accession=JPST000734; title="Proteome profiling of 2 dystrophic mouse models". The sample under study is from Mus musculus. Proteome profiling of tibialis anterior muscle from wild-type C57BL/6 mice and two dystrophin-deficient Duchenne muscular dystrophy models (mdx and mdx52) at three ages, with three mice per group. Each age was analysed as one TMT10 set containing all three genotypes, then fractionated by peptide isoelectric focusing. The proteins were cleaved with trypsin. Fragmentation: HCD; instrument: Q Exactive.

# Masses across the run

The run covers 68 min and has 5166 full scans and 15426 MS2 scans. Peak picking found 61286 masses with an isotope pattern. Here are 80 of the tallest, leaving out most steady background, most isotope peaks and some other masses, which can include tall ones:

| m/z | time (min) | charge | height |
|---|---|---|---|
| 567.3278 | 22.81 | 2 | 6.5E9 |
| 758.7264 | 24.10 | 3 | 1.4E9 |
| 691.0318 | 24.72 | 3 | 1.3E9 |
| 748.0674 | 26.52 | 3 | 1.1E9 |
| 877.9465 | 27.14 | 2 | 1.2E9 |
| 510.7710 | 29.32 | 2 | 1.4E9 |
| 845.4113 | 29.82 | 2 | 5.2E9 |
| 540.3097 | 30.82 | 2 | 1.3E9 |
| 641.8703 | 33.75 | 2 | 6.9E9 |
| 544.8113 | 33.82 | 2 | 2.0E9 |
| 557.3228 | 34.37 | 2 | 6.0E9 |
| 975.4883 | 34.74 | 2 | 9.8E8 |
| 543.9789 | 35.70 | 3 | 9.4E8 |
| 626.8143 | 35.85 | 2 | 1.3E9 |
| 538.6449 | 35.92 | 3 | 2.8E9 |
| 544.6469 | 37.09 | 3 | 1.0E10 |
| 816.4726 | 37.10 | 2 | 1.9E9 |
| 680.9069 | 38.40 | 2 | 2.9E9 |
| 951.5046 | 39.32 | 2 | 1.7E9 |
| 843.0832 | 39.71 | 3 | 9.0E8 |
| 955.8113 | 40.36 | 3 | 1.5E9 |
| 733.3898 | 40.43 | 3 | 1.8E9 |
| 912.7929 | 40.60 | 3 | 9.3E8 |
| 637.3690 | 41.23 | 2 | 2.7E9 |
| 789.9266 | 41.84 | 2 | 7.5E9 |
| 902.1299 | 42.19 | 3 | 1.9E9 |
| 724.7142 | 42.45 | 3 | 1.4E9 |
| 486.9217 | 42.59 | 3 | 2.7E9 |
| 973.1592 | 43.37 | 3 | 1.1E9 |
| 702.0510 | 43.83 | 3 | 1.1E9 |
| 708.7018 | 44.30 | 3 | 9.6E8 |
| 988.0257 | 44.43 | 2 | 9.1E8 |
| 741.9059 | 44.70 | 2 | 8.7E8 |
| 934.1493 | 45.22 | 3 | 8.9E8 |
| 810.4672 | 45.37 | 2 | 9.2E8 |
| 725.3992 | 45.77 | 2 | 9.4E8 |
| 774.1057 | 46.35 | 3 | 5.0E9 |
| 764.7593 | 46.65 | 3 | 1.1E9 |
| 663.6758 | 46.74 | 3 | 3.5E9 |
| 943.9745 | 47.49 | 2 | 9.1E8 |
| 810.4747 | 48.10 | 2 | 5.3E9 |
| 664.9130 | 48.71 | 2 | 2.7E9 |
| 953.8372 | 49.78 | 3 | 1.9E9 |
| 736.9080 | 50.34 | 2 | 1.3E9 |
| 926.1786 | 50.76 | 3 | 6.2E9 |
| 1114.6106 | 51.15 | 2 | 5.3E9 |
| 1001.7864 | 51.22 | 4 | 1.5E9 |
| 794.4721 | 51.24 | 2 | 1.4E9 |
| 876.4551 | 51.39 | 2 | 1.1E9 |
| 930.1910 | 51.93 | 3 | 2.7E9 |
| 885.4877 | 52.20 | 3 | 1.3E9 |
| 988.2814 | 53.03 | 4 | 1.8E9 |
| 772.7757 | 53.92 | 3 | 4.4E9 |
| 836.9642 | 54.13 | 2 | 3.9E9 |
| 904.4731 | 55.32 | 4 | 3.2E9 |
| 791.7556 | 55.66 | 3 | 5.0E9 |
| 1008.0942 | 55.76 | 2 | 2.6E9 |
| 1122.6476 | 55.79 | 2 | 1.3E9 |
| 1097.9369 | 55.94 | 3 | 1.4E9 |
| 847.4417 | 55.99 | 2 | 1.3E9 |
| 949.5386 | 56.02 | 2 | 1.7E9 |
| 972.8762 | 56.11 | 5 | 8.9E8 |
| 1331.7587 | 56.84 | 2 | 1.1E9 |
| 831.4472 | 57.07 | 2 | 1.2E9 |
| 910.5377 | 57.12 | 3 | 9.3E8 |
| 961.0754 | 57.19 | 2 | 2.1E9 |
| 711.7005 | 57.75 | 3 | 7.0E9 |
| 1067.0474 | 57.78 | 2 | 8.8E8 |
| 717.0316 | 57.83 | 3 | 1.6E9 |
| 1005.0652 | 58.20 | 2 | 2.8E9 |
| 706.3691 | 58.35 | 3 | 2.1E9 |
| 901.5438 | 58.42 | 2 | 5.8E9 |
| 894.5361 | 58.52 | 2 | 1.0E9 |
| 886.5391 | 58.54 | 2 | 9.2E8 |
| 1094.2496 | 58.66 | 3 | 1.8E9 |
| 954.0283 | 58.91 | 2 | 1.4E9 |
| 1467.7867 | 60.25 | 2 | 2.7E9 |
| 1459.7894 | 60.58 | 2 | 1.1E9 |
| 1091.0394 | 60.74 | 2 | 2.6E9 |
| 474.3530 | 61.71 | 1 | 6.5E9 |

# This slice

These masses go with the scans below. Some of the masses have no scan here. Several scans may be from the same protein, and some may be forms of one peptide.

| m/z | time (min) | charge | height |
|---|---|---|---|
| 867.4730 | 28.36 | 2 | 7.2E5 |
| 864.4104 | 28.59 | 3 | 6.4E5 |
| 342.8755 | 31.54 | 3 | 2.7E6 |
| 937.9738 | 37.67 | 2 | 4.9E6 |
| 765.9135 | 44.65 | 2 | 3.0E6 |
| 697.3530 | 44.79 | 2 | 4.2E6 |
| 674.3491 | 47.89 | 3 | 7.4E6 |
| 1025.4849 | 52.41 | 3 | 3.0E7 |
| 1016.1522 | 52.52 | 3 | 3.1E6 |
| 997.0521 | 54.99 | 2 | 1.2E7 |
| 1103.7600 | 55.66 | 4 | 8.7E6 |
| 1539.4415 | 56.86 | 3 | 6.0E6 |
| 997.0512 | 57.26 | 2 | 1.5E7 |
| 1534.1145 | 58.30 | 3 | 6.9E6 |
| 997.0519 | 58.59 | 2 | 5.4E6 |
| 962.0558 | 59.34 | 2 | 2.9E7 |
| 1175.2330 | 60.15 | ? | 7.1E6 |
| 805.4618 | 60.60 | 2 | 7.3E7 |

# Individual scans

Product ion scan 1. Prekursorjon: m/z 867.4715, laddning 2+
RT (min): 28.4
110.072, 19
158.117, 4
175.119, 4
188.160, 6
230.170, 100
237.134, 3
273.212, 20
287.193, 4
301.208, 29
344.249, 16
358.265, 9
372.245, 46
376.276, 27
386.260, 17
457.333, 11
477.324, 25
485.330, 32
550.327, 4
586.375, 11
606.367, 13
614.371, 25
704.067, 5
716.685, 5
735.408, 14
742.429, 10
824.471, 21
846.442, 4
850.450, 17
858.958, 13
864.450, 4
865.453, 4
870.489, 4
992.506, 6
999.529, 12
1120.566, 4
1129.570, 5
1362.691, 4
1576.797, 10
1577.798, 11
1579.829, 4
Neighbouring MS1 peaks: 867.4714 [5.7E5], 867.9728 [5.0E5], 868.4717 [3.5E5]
Ion assignments: y1 (376.276), y2 (477.324), y3 (606.367), y4 (735.408), y5 (864.450), y6 (992.506), y7 (1120.566), y9 (1362.691), b1 (301.208), b2 (372.245), b3 (485.330), b4 (614.371), b5 (742.429), b6 (870.489), b7 (999.529), y1-H2O (358.265), y5-H2O (846.442), a1 (273.212), a2 (344.249), a3 (457.333), a4 (586.375), parent-NH3++ (858.958), whole tag (230.170), y5 M+1 (865.453)
Ranked matches: {"[+229.1629]-AALEQQEEETK[+229.1629]": "99%"}
Source protein: KN motif and ankyrin repeat domain-containing protein 4 (Kank4, Q6P9J5)

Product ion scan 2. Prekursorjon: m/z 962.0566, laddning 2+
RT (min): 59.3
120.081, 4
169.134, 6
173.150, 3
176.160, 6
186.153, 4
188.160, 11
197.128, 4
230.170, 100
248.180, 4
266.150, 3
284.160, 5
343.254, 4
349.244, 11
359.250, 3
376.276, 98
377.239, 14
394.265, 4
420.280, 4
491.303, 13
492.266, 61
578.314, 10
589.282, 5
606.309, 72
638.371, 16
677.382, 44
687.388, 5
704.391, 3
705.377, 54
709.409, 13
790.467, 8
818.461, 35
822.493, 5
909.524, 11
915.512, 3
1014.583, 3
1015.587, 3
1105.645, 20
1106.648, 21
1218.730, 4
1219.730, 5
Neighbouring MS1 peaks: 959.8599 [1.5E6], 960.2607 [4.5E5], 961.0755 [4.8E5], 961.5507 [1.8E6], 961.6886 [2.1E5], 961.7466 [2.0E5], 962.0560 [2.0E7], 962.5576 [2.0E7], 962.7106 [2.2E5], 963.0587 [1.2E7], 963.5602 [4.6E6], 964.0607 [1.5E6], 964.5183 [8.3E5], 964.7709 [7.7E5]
Ion assignments: y1 (376.276), y2 (491.303), y3 (638.371), y4 (709.409), y5 (822.493), y6 (909.524), y8 (1105.645), y9 (1218.730), b1 (377.239), b2 (492.266), b3 (606.309), b4 (705.377), b5 (818.461), b6 (915.512), b7 (1014.583), y1-NH3 (359.250), b3-NH3 (589.282), a1 (349.244), a3 (578.314), a4 (677.382), a5 (790.467), int PV-CO (169.134), int PV (197.128), int PVS-H2O (266.150), int PVS (284.160), imm. F (120.081), whole tag (230.170), b7 M+1 (1015.587), y8 M+1 (1106.648), y9 M+1 (1219.730)
Ranked matches: {"[+229.1629]-FDNVLPVSLAFDK[+229.1629]": "99%"}
Source protein: Ubiquitin-like modifier-activating enzyme ATG7 (Atg7, Q9D906)

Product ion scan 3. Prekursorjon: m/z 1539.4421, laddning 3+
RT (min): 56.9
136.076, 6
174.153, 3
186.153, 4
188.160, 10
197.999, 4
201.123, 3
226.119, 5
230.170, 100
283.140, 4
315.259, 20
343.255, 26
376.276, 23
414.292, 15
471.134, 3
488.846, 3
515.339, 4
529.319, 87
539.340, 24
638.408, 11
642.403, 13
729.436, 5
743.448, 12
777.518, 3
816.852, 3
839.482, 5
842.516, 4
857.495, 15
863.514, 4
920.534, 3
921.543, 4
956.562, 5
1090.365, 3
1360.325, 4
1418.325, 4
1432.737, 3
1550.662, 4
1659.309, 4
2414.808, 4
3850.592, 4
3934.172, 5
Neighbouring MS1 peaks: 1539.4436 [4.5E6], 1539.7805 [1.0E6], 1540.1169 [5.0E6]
Ion assignments: y1 (376.276), y2 (539.340), y3 (638.408), y5 (863.514), y6 (920.534), b1 (343.255), b2 (414.292), b3 (529.319), b4 (642.403), b5 (729.436), b6 (857.495), b7 (956.562), b6-H2O (839.482), a1 (315.259), int IS (201.123), int PQ (226.119), int QGP (283.140), imm. Y (136.076), whole tag (230.170), y6 M+1 (921.543)
Ranked matches: {"[+229.1629]-IADISQVYTQNAEM[+15.9949]RPLGC[+57.0215]C[+57.0215]MILIGIDEEQGPQVYK[+229.1629] with an M+2 precursor": "25%", "[+229.1629]-IADISQVYTQNAEMRPLGC[+57.0215]C[+57.0215]M[+15.9949]ILIGIDEEQGPQVYK[+229.1629] with an M+2 precursor": "25%", "[+229.1629]-IADISQVYTQN[+0.9840]AEM[+15.9949]RPLGC[+57.0215]C[+57.0215]MILIGIDEEQGPQVYK[+229.1629] with an M+1 precursor": "20%", "[+229.1629]-IADISQVYTQ[+0.9840]NAEM[+15.9949]RPLGC[+57.0215]C[+57.0215]MILIGIDEEQGPQVYK[+229.1629] with an M+1 precursor": "5%"}
Source protein: Proteasome subunit alpha type-6 (Psma6, Q9QUM9), if the peptide is right

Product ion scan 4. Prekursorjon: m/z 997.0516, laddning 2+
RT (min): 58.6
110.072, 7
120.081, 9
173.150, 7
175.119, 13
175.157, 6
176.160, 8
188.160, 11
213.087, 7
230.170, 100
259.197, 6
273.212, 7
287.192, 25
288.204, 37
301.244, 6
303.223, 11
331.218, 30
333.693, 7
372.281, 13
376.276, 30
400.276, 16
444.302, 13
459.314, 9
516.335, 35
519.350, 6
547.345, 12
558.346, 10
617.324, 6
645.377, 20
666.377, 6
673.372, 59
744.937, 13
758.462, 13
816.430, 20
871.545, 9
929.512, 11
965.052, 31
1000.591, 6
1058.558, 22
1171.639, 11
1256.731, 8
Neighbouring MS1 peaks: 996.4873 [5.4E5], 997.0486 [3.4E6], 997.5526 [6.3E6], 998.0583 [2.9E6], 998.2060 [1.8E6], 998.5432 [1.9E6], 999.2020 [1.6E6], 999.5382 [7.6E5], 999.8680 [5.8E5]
Ion assignments: y1 (376.276), b1 (331.218), b2 (444.302), b3 (558.346), b4 (673.372), b5 (816.430), b6 (929.512), b7 (1058.558), b8 (1171.639), y2-CH4SO (459.314), y3-CH4SO (516.335), y5-CH4SO (758.462), y6-CH4SO (871.545), y7-CH4SO (1000.591), y9-CH4SO (1256.731), a1 (303.223), a4 (645.377), parent-CH4SO++ (965.052), whole tag (230.170)
Ranked matches: {"[+229.1629]-TLNDE[+14.0157]LEIIEGM[+15.9949]K[+229.1629]": "90%"}
Source protein: 60 kDa heat shock protein, mitochondrial (Hspd1, P63038)

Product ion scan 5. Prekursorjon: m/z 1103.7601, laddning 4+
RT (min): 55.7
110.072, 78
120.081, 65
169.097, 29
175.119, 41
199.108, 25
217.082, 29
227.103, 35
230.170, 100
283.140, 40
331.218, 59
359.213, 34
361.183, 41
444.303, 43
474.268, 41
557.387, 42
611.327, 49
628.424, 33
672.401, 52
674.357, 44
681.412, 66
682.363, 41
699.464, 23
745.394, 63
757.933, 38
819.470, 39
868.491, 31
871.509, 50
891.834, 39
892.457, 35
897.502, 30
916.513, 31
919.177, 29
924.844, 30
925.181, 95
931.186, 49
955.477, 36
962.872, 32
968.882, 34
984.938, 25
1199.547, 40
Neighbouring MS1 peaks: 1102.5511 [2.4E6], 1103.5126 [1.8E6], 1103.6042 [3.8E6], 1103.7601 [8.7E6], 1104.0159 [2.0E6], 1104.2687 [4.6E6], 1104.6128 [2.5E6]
Ion assignments: y1 (175.119), y3 (361.183), y4 (474.268), y5 (611.327), y6 (682.363), y8 (955.477), y10 (1199.547), b1 (359.213), b4 (674.357), b5 (745.394), b6 (892.457), a1 (331.218), int PAN (283.140), imm. H (110.072), imm. F (120.081), whole tag (230.170)
Ranked matches: {"[+229.1629]-EVSEAFTSTGFDC[+57.0215]HTSPVFSPANPESSIEDC[+57.0215]LAHLGER with an M+2 precursor": "80%", "[+229.1629]-EVSEAFTSTGFDC[+57.0215]HTSPVFSPAN[+0.9840]PESSIEDC[+57.0215]LAHLGER with an M+1 precursor": "5%"}
Source protein: Bcl-2-like protein 13 (Bcl2l13, P59017)

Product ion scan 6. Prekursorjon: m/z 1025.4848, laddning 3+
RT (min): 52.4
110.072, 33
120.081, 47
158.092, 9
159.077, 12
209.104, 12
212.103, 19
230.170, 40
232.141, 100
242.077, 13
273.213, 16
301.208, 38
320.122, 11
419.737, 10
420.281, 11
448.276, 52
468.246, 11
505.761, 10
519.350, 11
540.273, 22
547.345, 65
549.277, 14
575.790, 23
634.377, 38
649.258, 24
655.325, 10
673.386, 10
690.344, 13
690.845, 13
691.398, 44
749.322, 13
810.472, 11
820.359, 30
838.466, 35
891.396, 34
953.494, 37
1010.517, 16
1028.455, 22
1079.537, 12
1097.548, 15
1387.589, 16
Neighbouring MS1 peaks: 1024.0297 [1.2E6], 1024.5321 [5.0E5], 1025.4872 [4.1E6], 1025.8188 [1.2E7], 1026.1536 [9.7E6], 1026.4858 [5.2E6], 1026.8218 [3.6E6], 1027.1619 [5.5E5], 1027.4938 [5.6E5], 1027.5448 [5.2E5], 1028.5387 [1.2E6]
Ion assignments: y2 (232.141), b1 (301.208), b2 (448.276), b3 (547.345), b4 (634.377), b5 (691.398), b6 (838.466), b7 (953.494), b8 (1010.517), b9 (1097.548), y1-NH3 (158.092), y5-NH3 (649.258), y6-CH4SO (749.322), y7-CH4SO (820.359), y8-CH4SO (891.396), y9-CH4SO (1028.455), y12-CH4SO (1387.589), b5-H2O (673.386), b9-H2O (1079.537), a1 (273.213), a2 (420.281), a3 (519.350), a6 (810.472), int SA (159.077), int HA (209.104), int W[+31.9898]T (320.122), imm. H (110.072), imm. F (120.081), whole tag (230.170)
Ranked matches: {"[+229.1629]-AFVSGFDGSAGTAIITEEHAAM[+15.9949]W[+31.9898]TDGR": "35%"}
Source protein: Xaa-Pro aminopeptidase 1 (Xpnpep1, Q6P1B1), if the peptide is right

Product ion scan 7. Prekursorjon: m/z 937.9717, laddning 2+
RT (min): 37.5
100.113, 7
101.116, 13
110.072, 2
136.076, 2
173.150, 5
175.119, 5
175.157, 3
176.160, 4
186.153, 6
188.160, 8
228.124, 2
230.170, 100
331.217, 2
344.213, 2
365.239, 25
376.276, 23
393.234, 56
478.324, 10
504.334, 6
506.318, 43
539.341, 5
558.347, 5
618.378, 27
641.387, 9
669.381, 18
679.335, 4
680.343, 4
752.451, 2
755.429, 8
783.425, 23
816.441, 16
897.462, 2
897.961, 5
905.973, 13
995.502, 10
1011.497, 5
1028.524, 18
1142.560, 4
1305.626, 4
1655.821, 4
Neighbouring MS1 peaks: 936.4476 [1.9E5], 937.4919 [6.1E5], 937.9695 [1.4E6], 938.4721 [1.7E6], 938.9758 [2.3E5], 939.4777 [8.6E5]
Ion assignments: y1 (376.276), y2 (504.334), y3 (618.378), b1 (393.234), b2 (506.318), b3 (669.381), b4 (783.425), b6 (995.502), y5-CH4SO (816.441), y7-CH4SO (1028.524), y8-CH4SO (1142.560), y9-CH4SO (1305.626), a1 (365.239), a2 (478.324), a3 (641.387), a4 (755.429), parent-CH4SO++ (905.973), imm. Y (136.076), whole tag (230.170)
Ranked matches: {"[+229.1629]-YLYNPDM[+15.9949]DNQK[+229.1629]": "99%"}
Source protein: Ecto-ADP-ribosyltransferase 3 (Art3, Q8R2G4)

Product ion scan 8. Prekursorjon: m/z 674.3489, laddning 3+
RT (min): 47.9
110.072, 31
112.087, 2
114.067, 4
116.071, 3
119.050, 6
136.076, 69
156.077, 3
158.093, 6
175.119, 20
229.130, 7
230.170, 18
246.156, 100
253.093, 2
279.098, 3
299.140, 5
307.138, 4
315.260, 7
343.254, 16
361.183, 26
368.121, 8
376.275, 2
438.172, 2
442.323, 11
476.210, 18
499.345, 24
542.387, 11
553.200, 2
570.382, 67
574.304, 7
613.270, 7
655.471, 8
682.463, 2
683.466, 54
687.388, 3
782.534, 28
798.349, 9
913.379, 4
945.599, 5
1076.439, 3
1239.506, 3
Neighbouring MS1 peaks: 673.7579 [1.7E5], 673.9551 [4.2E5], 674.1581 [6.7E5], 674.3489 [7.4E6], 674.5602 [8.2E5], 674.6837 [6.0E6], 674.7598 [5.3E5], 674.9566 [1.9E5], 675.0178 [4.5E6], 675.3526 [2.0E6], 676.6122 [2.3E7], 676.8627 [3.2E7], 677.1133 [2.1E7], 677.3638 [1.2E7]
Ion assignments: y1 (175.119), y2 (246.156), y3 (361.183), y4 (476.210), y5 (613.270), y5++ (307.138), y7 (798.349), y8 (913.379), y9 (1076.439), y10 (1239.506), b1 (343.254), b2 (442.323), b3 (499.345), b4 (570.382), b5 (683.466), b6 (782.534), b7 (945.599), y1-NH3 (158.093), y2-NH3 (229.130), a1 (315.260), a4 (542.387), a5 (655.471), int HN[+0.9840] (253.093), int YD (279.098), int HN[+0.9840]D (368.121), int DGQH (438.172), imm. H (110.072), imm. R-NH3 (112.087), imm. Y (136.076), whole tag (230.170)
Ranked matches: {"[+229.1629]-LVGAIVYYDGQHN[+0.9840]DAR": "99%"}
Source protein: Glycerol-3-phosphate dehydrogenase, mitochondrial (Gpd2, Q64521)

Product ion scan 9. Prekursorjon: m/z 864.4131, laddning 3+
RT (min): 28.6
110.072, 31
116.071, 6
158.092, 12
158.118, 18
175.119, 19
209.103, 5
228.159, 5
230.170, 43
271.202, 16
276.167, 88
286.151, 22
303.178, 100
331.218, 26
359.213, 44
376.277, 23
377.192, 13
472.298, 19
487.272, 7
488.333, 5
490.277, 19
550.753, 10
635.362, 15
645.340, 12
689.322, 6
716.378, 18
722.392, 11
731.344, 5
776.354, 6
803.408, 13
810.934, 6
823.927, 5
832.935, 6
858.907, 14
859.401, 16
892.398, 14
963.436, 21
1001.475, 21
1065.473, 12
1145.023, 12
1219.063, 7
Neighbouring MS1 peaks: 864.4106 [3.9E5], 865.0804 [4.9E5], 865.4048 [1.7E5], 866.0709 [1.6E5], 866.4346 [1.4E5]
Ion assignments: y1 (175.119), y2 (303.178), y6 (689.322), y7 (776.354), b1 (359.213), b2 (472.298), b3 (635.362), b4 (722.392), b14++ (858.907), b20++ (1145.023), y1-NH3 (158.092), y2-NH3 (286.151), a1 (331.218), whole tag (230.170), b14++ M+1 (859.401)
Ranked matches: {"[+229.1629]-ELYSPSGERDD[-18.0106]AGQVSPSSDQR": "15%", "[+229.1629]-ELYSPSGERD[-18.0106]DAGQVSPSSDQR": "15%"}
Source protein: Synemin (Synm, Q70IV5), if the peptide is right

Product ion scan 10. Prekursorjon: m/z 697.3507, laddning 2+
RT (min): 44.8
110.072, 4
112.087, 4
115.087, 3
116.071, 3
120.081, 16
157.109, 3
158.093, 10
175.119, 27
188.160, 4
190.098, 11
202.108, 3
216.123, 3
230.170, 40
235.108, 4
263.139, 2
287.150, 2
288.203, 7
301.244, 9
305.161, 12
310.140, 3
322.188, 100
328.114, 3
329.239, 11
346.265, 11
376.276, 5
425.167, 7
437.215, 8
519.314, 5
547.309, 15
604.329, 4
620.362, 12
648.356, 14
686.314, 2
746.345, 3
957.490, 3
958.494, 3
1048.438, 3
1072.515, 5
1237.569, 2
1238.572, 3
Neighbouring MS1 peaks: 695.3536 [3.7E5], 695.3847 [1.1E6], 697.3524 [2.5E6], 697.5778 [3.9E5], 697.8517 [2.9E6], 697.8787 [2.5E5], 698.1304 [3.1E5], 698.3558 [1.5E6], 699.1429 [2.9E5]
Ion assignments: y1 (175.119), y2 (322.188), y3 (437.215), y6 (746.345), b1 (329.239), b2 (547.309), b3 (648.356), b6 (957.490), b7 (1072.515), y1-H2O (157.109), y1-NH3 (158.093), y2-NH3 (305.161), y8-NH3 (1048.438), a1 (301.244), a2 (519.314), a3 (620.362), int PPD (310.140), int PDD (328.114), int PPDD (425.167), imm. R-NH3 (112.087), imm. F (120.081), whole tag (230.170), b6 M+1 (958.494)
Ranked matches: {"[+229.1629]-VW[+31.9898]TPPDDFR": "90%"}
Source protein: Large ribosomal subunit protein uL13m (Mrpl13, Q9D1P0)

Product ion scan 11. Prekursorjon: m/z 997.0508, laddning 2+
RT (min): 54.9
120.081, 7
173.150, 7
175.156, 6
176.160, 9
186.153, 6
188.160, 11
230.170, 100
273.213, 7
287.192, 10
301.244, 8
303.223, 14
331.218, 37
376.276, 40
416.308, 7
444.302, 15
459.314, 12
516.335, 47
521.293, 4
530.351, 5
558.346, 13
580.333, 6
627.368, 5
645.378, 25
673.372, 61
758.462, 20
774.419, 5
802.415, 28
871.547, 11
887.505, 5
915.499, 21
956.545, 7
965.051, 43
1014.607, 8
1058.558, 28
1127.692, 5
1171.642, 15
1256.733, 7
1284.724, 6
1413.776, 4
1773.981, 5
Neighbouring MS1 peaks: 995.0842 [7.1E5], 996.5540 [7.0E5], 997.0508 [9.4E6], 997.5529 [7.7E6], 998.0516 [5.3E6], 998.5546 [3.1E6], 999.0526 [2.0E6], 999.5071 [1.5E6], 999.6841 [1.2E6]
Same precursor as scan 4, but 4 min earlier. A modification may sit on another residue here, which would move the fragments between the two sites. Recurring here: that scan's b1, b2, b3, b4, b7, b8 and y1.
Ion assignments: y1 (376.276), y3 (580.333), b1 (331.218), b2 (444.302), b3 (558.346), b4 (673.372), b5 (802.415), b6 (915.499), b7 (1058.558), b8 (1171.642), b9 (1284.724), b10 (1413.776), y2-CH4SO (459.314), y3-CH4SO (516.335), y5-CH4SO (758.462), y6-CH4SO (871.547), y7-CH4SO (1014.607), y8-CH4SO (1127.692), a1 (303.223), a2 (416.308), a3 (530.351), a4 (645.378), a5 (774.419), a6 (887.505), a9 (1256.733), parent-CH4SO++ (965.051), whole tag (230.170)
Ranked matches: {"[+229.1629]-TLNDELE[+14.0157]IIEGM[+15.9949]K[+229.1629]": "90%"}
Source protein: 60 kDa heat shock protein, mitochondrial (Hspd1, P63038)

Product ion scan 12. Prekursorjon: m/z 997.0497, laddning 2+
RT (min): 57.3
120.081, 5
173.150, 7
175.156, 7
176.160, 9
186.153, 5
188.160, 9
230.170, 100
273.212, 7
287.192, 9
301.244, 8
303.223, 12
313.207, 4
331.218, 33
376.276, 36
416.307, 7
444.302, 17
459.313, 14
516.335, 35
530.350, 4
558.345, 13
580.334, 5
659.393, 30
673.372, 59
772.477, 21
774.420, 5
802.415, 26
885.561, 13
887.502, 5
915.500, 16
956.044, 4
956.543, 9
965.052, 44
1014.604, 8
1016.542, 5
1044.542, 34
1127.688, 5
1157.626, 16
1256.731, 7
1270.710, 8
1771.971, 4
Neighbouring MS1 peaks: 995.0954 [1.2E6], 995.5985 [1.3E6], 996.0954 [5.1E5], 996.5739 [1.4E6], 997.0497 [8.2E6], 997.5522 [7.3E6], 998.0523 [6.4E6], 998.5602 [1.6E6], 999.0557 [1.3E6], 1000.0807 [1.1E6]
The same precursor as scan 11, but 2 min later. A modification may sit on another residue here, which would move the fragments between the two sites. Recurring here: scan 11's b1, b2, b3, b4, b5, b6, y1 and y3.
Ion assignments: y1 (376.276), y3 (580.334), b1 (331.218), b2 (444.302), b3 (558.345), b4 (673.372), b5 (802.415), b6 (915.500), b7 (1044.542), b8 (1157.626), b9 (1270.710), y2-CH4SO (459.313), y3-CH4SO (516.335), y4-CH4SO (659.393), y5-CH4SO (772.477), y6-CH4SO (885.561), y7-CH4SO (1014.604), y8-CH4SO (1127.688), y9-CH4SO (1256.731), a1 (303.223), a2 (416.307), a3 (530.350), a5 (774.420), a6 (887.502), a7 (1016.542), parent-CH4SO++ (965.052), whole tag (230.170)
Ranked matches: {"[+229.1629]-TLNDELEIIE[+14.0157]GM[+15.9949]K[+229.1629]": "90%"}
Source protein: 60 kDa heat shock protein, mitochondrial (Hspd1, P63038)

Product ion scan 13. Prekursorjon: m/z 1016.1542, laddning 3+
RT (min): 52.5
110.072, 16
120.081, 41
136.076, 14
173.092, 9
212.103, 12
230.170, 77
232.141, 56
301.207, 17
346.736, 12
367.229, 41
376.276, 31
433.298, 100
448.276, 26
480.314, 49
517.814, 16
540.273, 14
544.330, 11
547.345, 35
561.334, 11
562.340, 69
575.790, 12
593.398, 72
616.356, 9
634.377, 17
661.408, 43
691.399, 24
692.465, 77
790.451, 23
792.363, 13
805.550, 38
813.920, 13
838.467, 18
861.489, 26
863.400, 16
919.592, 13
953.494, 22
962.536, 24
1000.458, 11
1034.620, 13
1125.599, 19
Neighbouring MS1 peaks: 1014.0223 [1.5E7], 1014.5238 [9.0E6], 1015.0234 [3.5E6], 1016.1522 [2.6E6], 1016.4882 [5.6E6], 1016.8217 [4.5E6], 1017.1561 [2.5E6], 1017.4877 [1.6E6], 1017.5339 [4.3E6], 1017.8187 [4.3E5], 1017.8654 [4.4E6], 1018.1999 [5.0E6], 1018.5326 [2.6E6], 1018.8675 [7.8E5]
Ion assignments: y2 (232.141), b1 (301.207), b2 (448.276), b3 (547.345), b4 (634.377), b5 (691.399), b6 (838.467), b7 (953.494), y7-CH4SO (792.363), y8-CH4SO (863.400), y9-CH4SO (1000.458), imm. H (110.072), imm. F (120.081), whole tag (230.170)
Ranked matches: {"[+229.1629]-AFVSGFDGSAGTAIITEEHAAM[+15.9949]W[+3.9949]TDGR": "30%"}
Source protein: Xaa-Pro aminopeptidase 1 (Xpnpep1, Q6P1B1), if the peptide is right

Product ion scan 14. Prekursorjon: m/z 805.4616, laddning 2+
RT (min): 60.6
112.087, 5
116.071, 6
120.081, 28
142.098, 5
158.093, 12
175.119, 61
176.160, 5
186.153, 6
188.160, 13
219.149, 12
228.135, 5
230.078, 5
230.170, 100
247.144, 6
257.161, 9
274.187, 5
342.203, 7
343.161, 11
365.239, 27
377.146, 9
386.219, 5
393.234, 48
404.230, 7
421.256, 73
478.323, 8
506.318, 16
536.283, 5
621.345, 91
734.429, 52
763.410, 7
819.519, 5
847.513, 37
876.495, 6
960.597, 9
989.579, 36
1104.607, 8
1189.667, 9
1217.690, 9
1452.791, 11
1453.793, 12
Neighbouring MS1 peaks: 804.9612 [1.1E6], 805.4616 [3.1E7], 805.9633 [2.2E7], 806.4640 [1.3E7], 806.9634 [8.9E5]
Ion assignments: y1 (175.119), y2 (274.187), y3 (421.256), y4 (536.283), y6 (763.410), y7 (876.495), y8 (989.579), y9 (1104.607), y10 (1217.690), b1 (393.234), b2 (506.318), b3 (621.345), b4 (734.429), b5 (847.513), b6 (960.597), b8 (1189.667), y1-NH3 (158.093), y2-NH3 (257.161), y3-NH3 (404.230), a1 (365.239), a2 (478.323), a5 (819.519), int FV-CO (219.149), int LN (228.135), int ND (230.078), int FV (247.144), int LDL (342.203), int LND (343.161), int NDF (377.146), imm. R-NH3 (112.087), imm. F (120.081), whole tag (230.170)
Ranked matches: {"[+229.1629]-YLDLILNDFVR": "99%"}
Source protein: Lysine--tRNA ligase (Kars1, Q99MN1)

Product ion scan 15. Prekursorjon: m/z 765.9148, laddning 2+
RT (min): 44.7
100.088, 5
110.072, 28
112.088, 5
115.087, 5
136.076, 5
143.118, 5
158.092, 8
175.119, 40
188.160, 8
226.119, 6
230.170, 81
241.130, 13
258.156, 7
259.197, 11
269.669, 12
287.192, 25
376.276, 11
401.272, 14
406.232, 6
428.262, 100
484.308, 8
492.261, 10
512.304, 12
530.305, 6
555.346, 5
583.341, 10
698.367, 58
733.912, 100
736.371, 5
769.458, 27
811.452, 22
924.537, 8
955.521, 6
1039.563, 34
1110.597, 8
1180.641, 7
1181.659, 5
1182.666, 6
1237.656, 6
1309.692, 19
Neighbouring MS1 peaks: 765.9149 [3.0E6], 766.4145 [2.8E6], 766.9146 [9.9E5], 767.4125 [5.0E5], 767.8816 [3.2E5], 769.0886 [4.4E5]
Ion assignments: y1 (175.119), y4 (492.261), b1 (287.192), b3 (512.304), b4 (583.341), b5 (698.367), b6 (811.452), b7 (924.537), b8 (1039.563), b9 (1110.597), y1-NH3 (158.092), y2-CH4SO (258.156), y4-CH4SO (428.262), y7-CH4SO (769.458), y9-CH4SO (955.521), y11-CH4SO (1180.641), a1 (259.197), a3 (484.308), a4 (555.346), parent-CH4SO++ (733.912), imm. R-NH3 (112.088), whole tag (230.170)
Ranked matches: {"[+229.1629]-GPQADLIDAVM[+15.9949]R": "99%"}
Source protein: Protein mono-ADP-ribosyltransferase PARP9 (Parp9, Q8CAS9)

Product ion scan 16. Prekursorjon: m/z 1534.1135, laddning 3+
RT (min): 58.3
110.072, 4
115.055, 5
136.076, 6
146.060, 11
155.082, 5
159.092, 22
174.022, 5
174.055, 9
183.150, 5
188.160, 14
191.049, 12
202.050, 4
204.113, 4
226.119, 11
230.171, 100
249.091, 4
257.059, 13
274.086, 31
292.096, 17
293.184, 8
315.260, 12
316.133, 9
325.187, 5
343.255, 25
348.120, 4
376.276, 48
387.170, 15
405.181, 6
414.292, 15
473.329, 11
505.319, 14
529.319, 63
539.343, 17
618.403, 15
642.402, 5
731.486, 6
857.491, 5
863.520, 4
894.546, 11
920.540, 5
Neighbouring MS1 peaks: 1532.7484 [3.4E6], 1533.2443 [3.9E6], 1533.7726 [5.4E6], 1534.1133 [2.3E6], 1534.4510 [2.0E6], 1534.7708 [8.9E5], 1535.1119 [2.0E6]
Ion assignments: y1 (376.276), y2 (539.343), y5 (863.520), y6 (920.540), b1 (343.255), b2 (414.292), b3 (529.319), b4 (642.402), b6 (857.491), a1 (315.260), int PQV (325.187), imm. Y (136.076), whole tag (230.171)
Ranked matches: {"[+229.1629]-IADISQVYTQNAEMRPLGC[+57.0215]C[+57.0215]MILIGIDEEQGPQVYK[+229.1629] with an M+2 precursor": "85%"}
Source protein: Proteasome subunit alpha type-6 (Psma6, Q9QUM9)

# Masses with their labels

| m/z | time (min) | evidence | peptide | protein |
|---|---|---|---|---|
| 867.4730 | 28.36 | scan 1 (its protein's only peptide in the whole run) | [+229.1629]-AALEQQEEETK[+229.1629] | Kank4 (rests on one peptide) |
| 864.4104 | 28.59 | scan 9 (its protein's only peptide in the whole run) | [+229.1629]-ELYSPSGERDD[-18.0106]AGQVSPSSDQR (only a guess) | Synm, if the peptide is right (rests on one peptide) |
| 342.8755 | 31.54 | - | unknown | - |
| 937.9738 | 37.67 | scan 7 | [+229.1629]-YLYNPDM[+15.9949]DNQK[+229.1629] | Art3 |
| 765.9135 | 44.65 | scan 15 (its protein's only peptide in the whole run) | [+229.1629]-GPQADLIDAVM[+15.9949]R | Parp9 (rests on one peptide) |
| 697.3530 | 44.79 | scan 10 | [+229.1629]-VW[+31.9898]TPPDDFR | Mrpl13 |
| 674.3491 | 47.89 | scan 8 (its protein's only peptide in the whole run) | [+229.1629]-LVGAIVYYDGQHN[+0.9840]DAR | Gpd2 (rests on one peptide) |
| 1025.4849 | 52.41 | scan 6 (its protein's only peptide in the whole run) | [+229.1629]-AFVSGFDGSAGTAIITEEHAAM[+15.9949]W[+31.9898]TDGR (only a guess) | Xpnpep1, if the peptide is right (rests on one peptide) |
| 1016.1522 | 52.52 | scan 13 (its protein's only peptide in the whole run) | [+229.1629]-AFVSGFDGSAGTAIITEEHAAM[+15.9949]W[+3.9949]TDGR (only a guess) | Xpnpep1, if the peptide is right (rests on one peptide) |
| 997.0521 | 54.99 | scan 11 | [+229.1629]-TLNDELE[+14.0157]IIEGM[+15.9949]K[+229.1629] | Hspd1 |
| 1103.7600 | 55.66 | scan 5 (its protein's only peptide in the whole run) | [+229.1629]-EVSEAFTSTGFDC[+57.0215]HTSPVFSPANPESSIEDC[+57.0215]LAHLGER with an M+2 precursor (uncertain) | Bcl2l13 (rests on one peptide) |
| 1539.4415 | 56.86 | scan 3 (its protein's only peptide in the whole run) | [+229.1629]-IADISQVYTQNAEM[+15.9949]RPLGC[+57.0215]C[+57.0215]MILIGIDEEQGPQVYK[+229.1629] with an M+2 precursor (only a guess) | Psma6, if the peptide is right (rests on one peptide) |
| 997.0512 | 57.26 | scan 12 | [+229.1629]-TLNDELEIIE[+14.0157]GM[+15.9949]K[+229.1629] | Hspd1 |
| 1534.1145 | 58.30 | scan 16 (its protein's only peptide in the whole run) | [+229.1629]-IADISQVYTQNAEMRPLGC[+57.0215]C[+57.0215]MILIGIDEEQGPQVYK[+229.1629] with an M+2 precursor | Psma6 (rests on one peptide) |
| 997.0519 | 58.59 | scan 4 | [+229.1629]-TLNDE[+14.0157]LEIIEGM[+15.9949]K[+229.1629] | Hspd1 |
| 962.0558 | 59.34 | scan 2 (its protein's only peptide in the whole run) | [+229.1629]-FDNVLPVSLAFDK[+229.1629] | Atg7 (rests on one peptide) |
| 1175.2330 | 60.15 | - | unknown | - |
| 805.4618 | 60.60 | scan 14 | [+229.1629]-YLDLILNDFVR | Kars1 |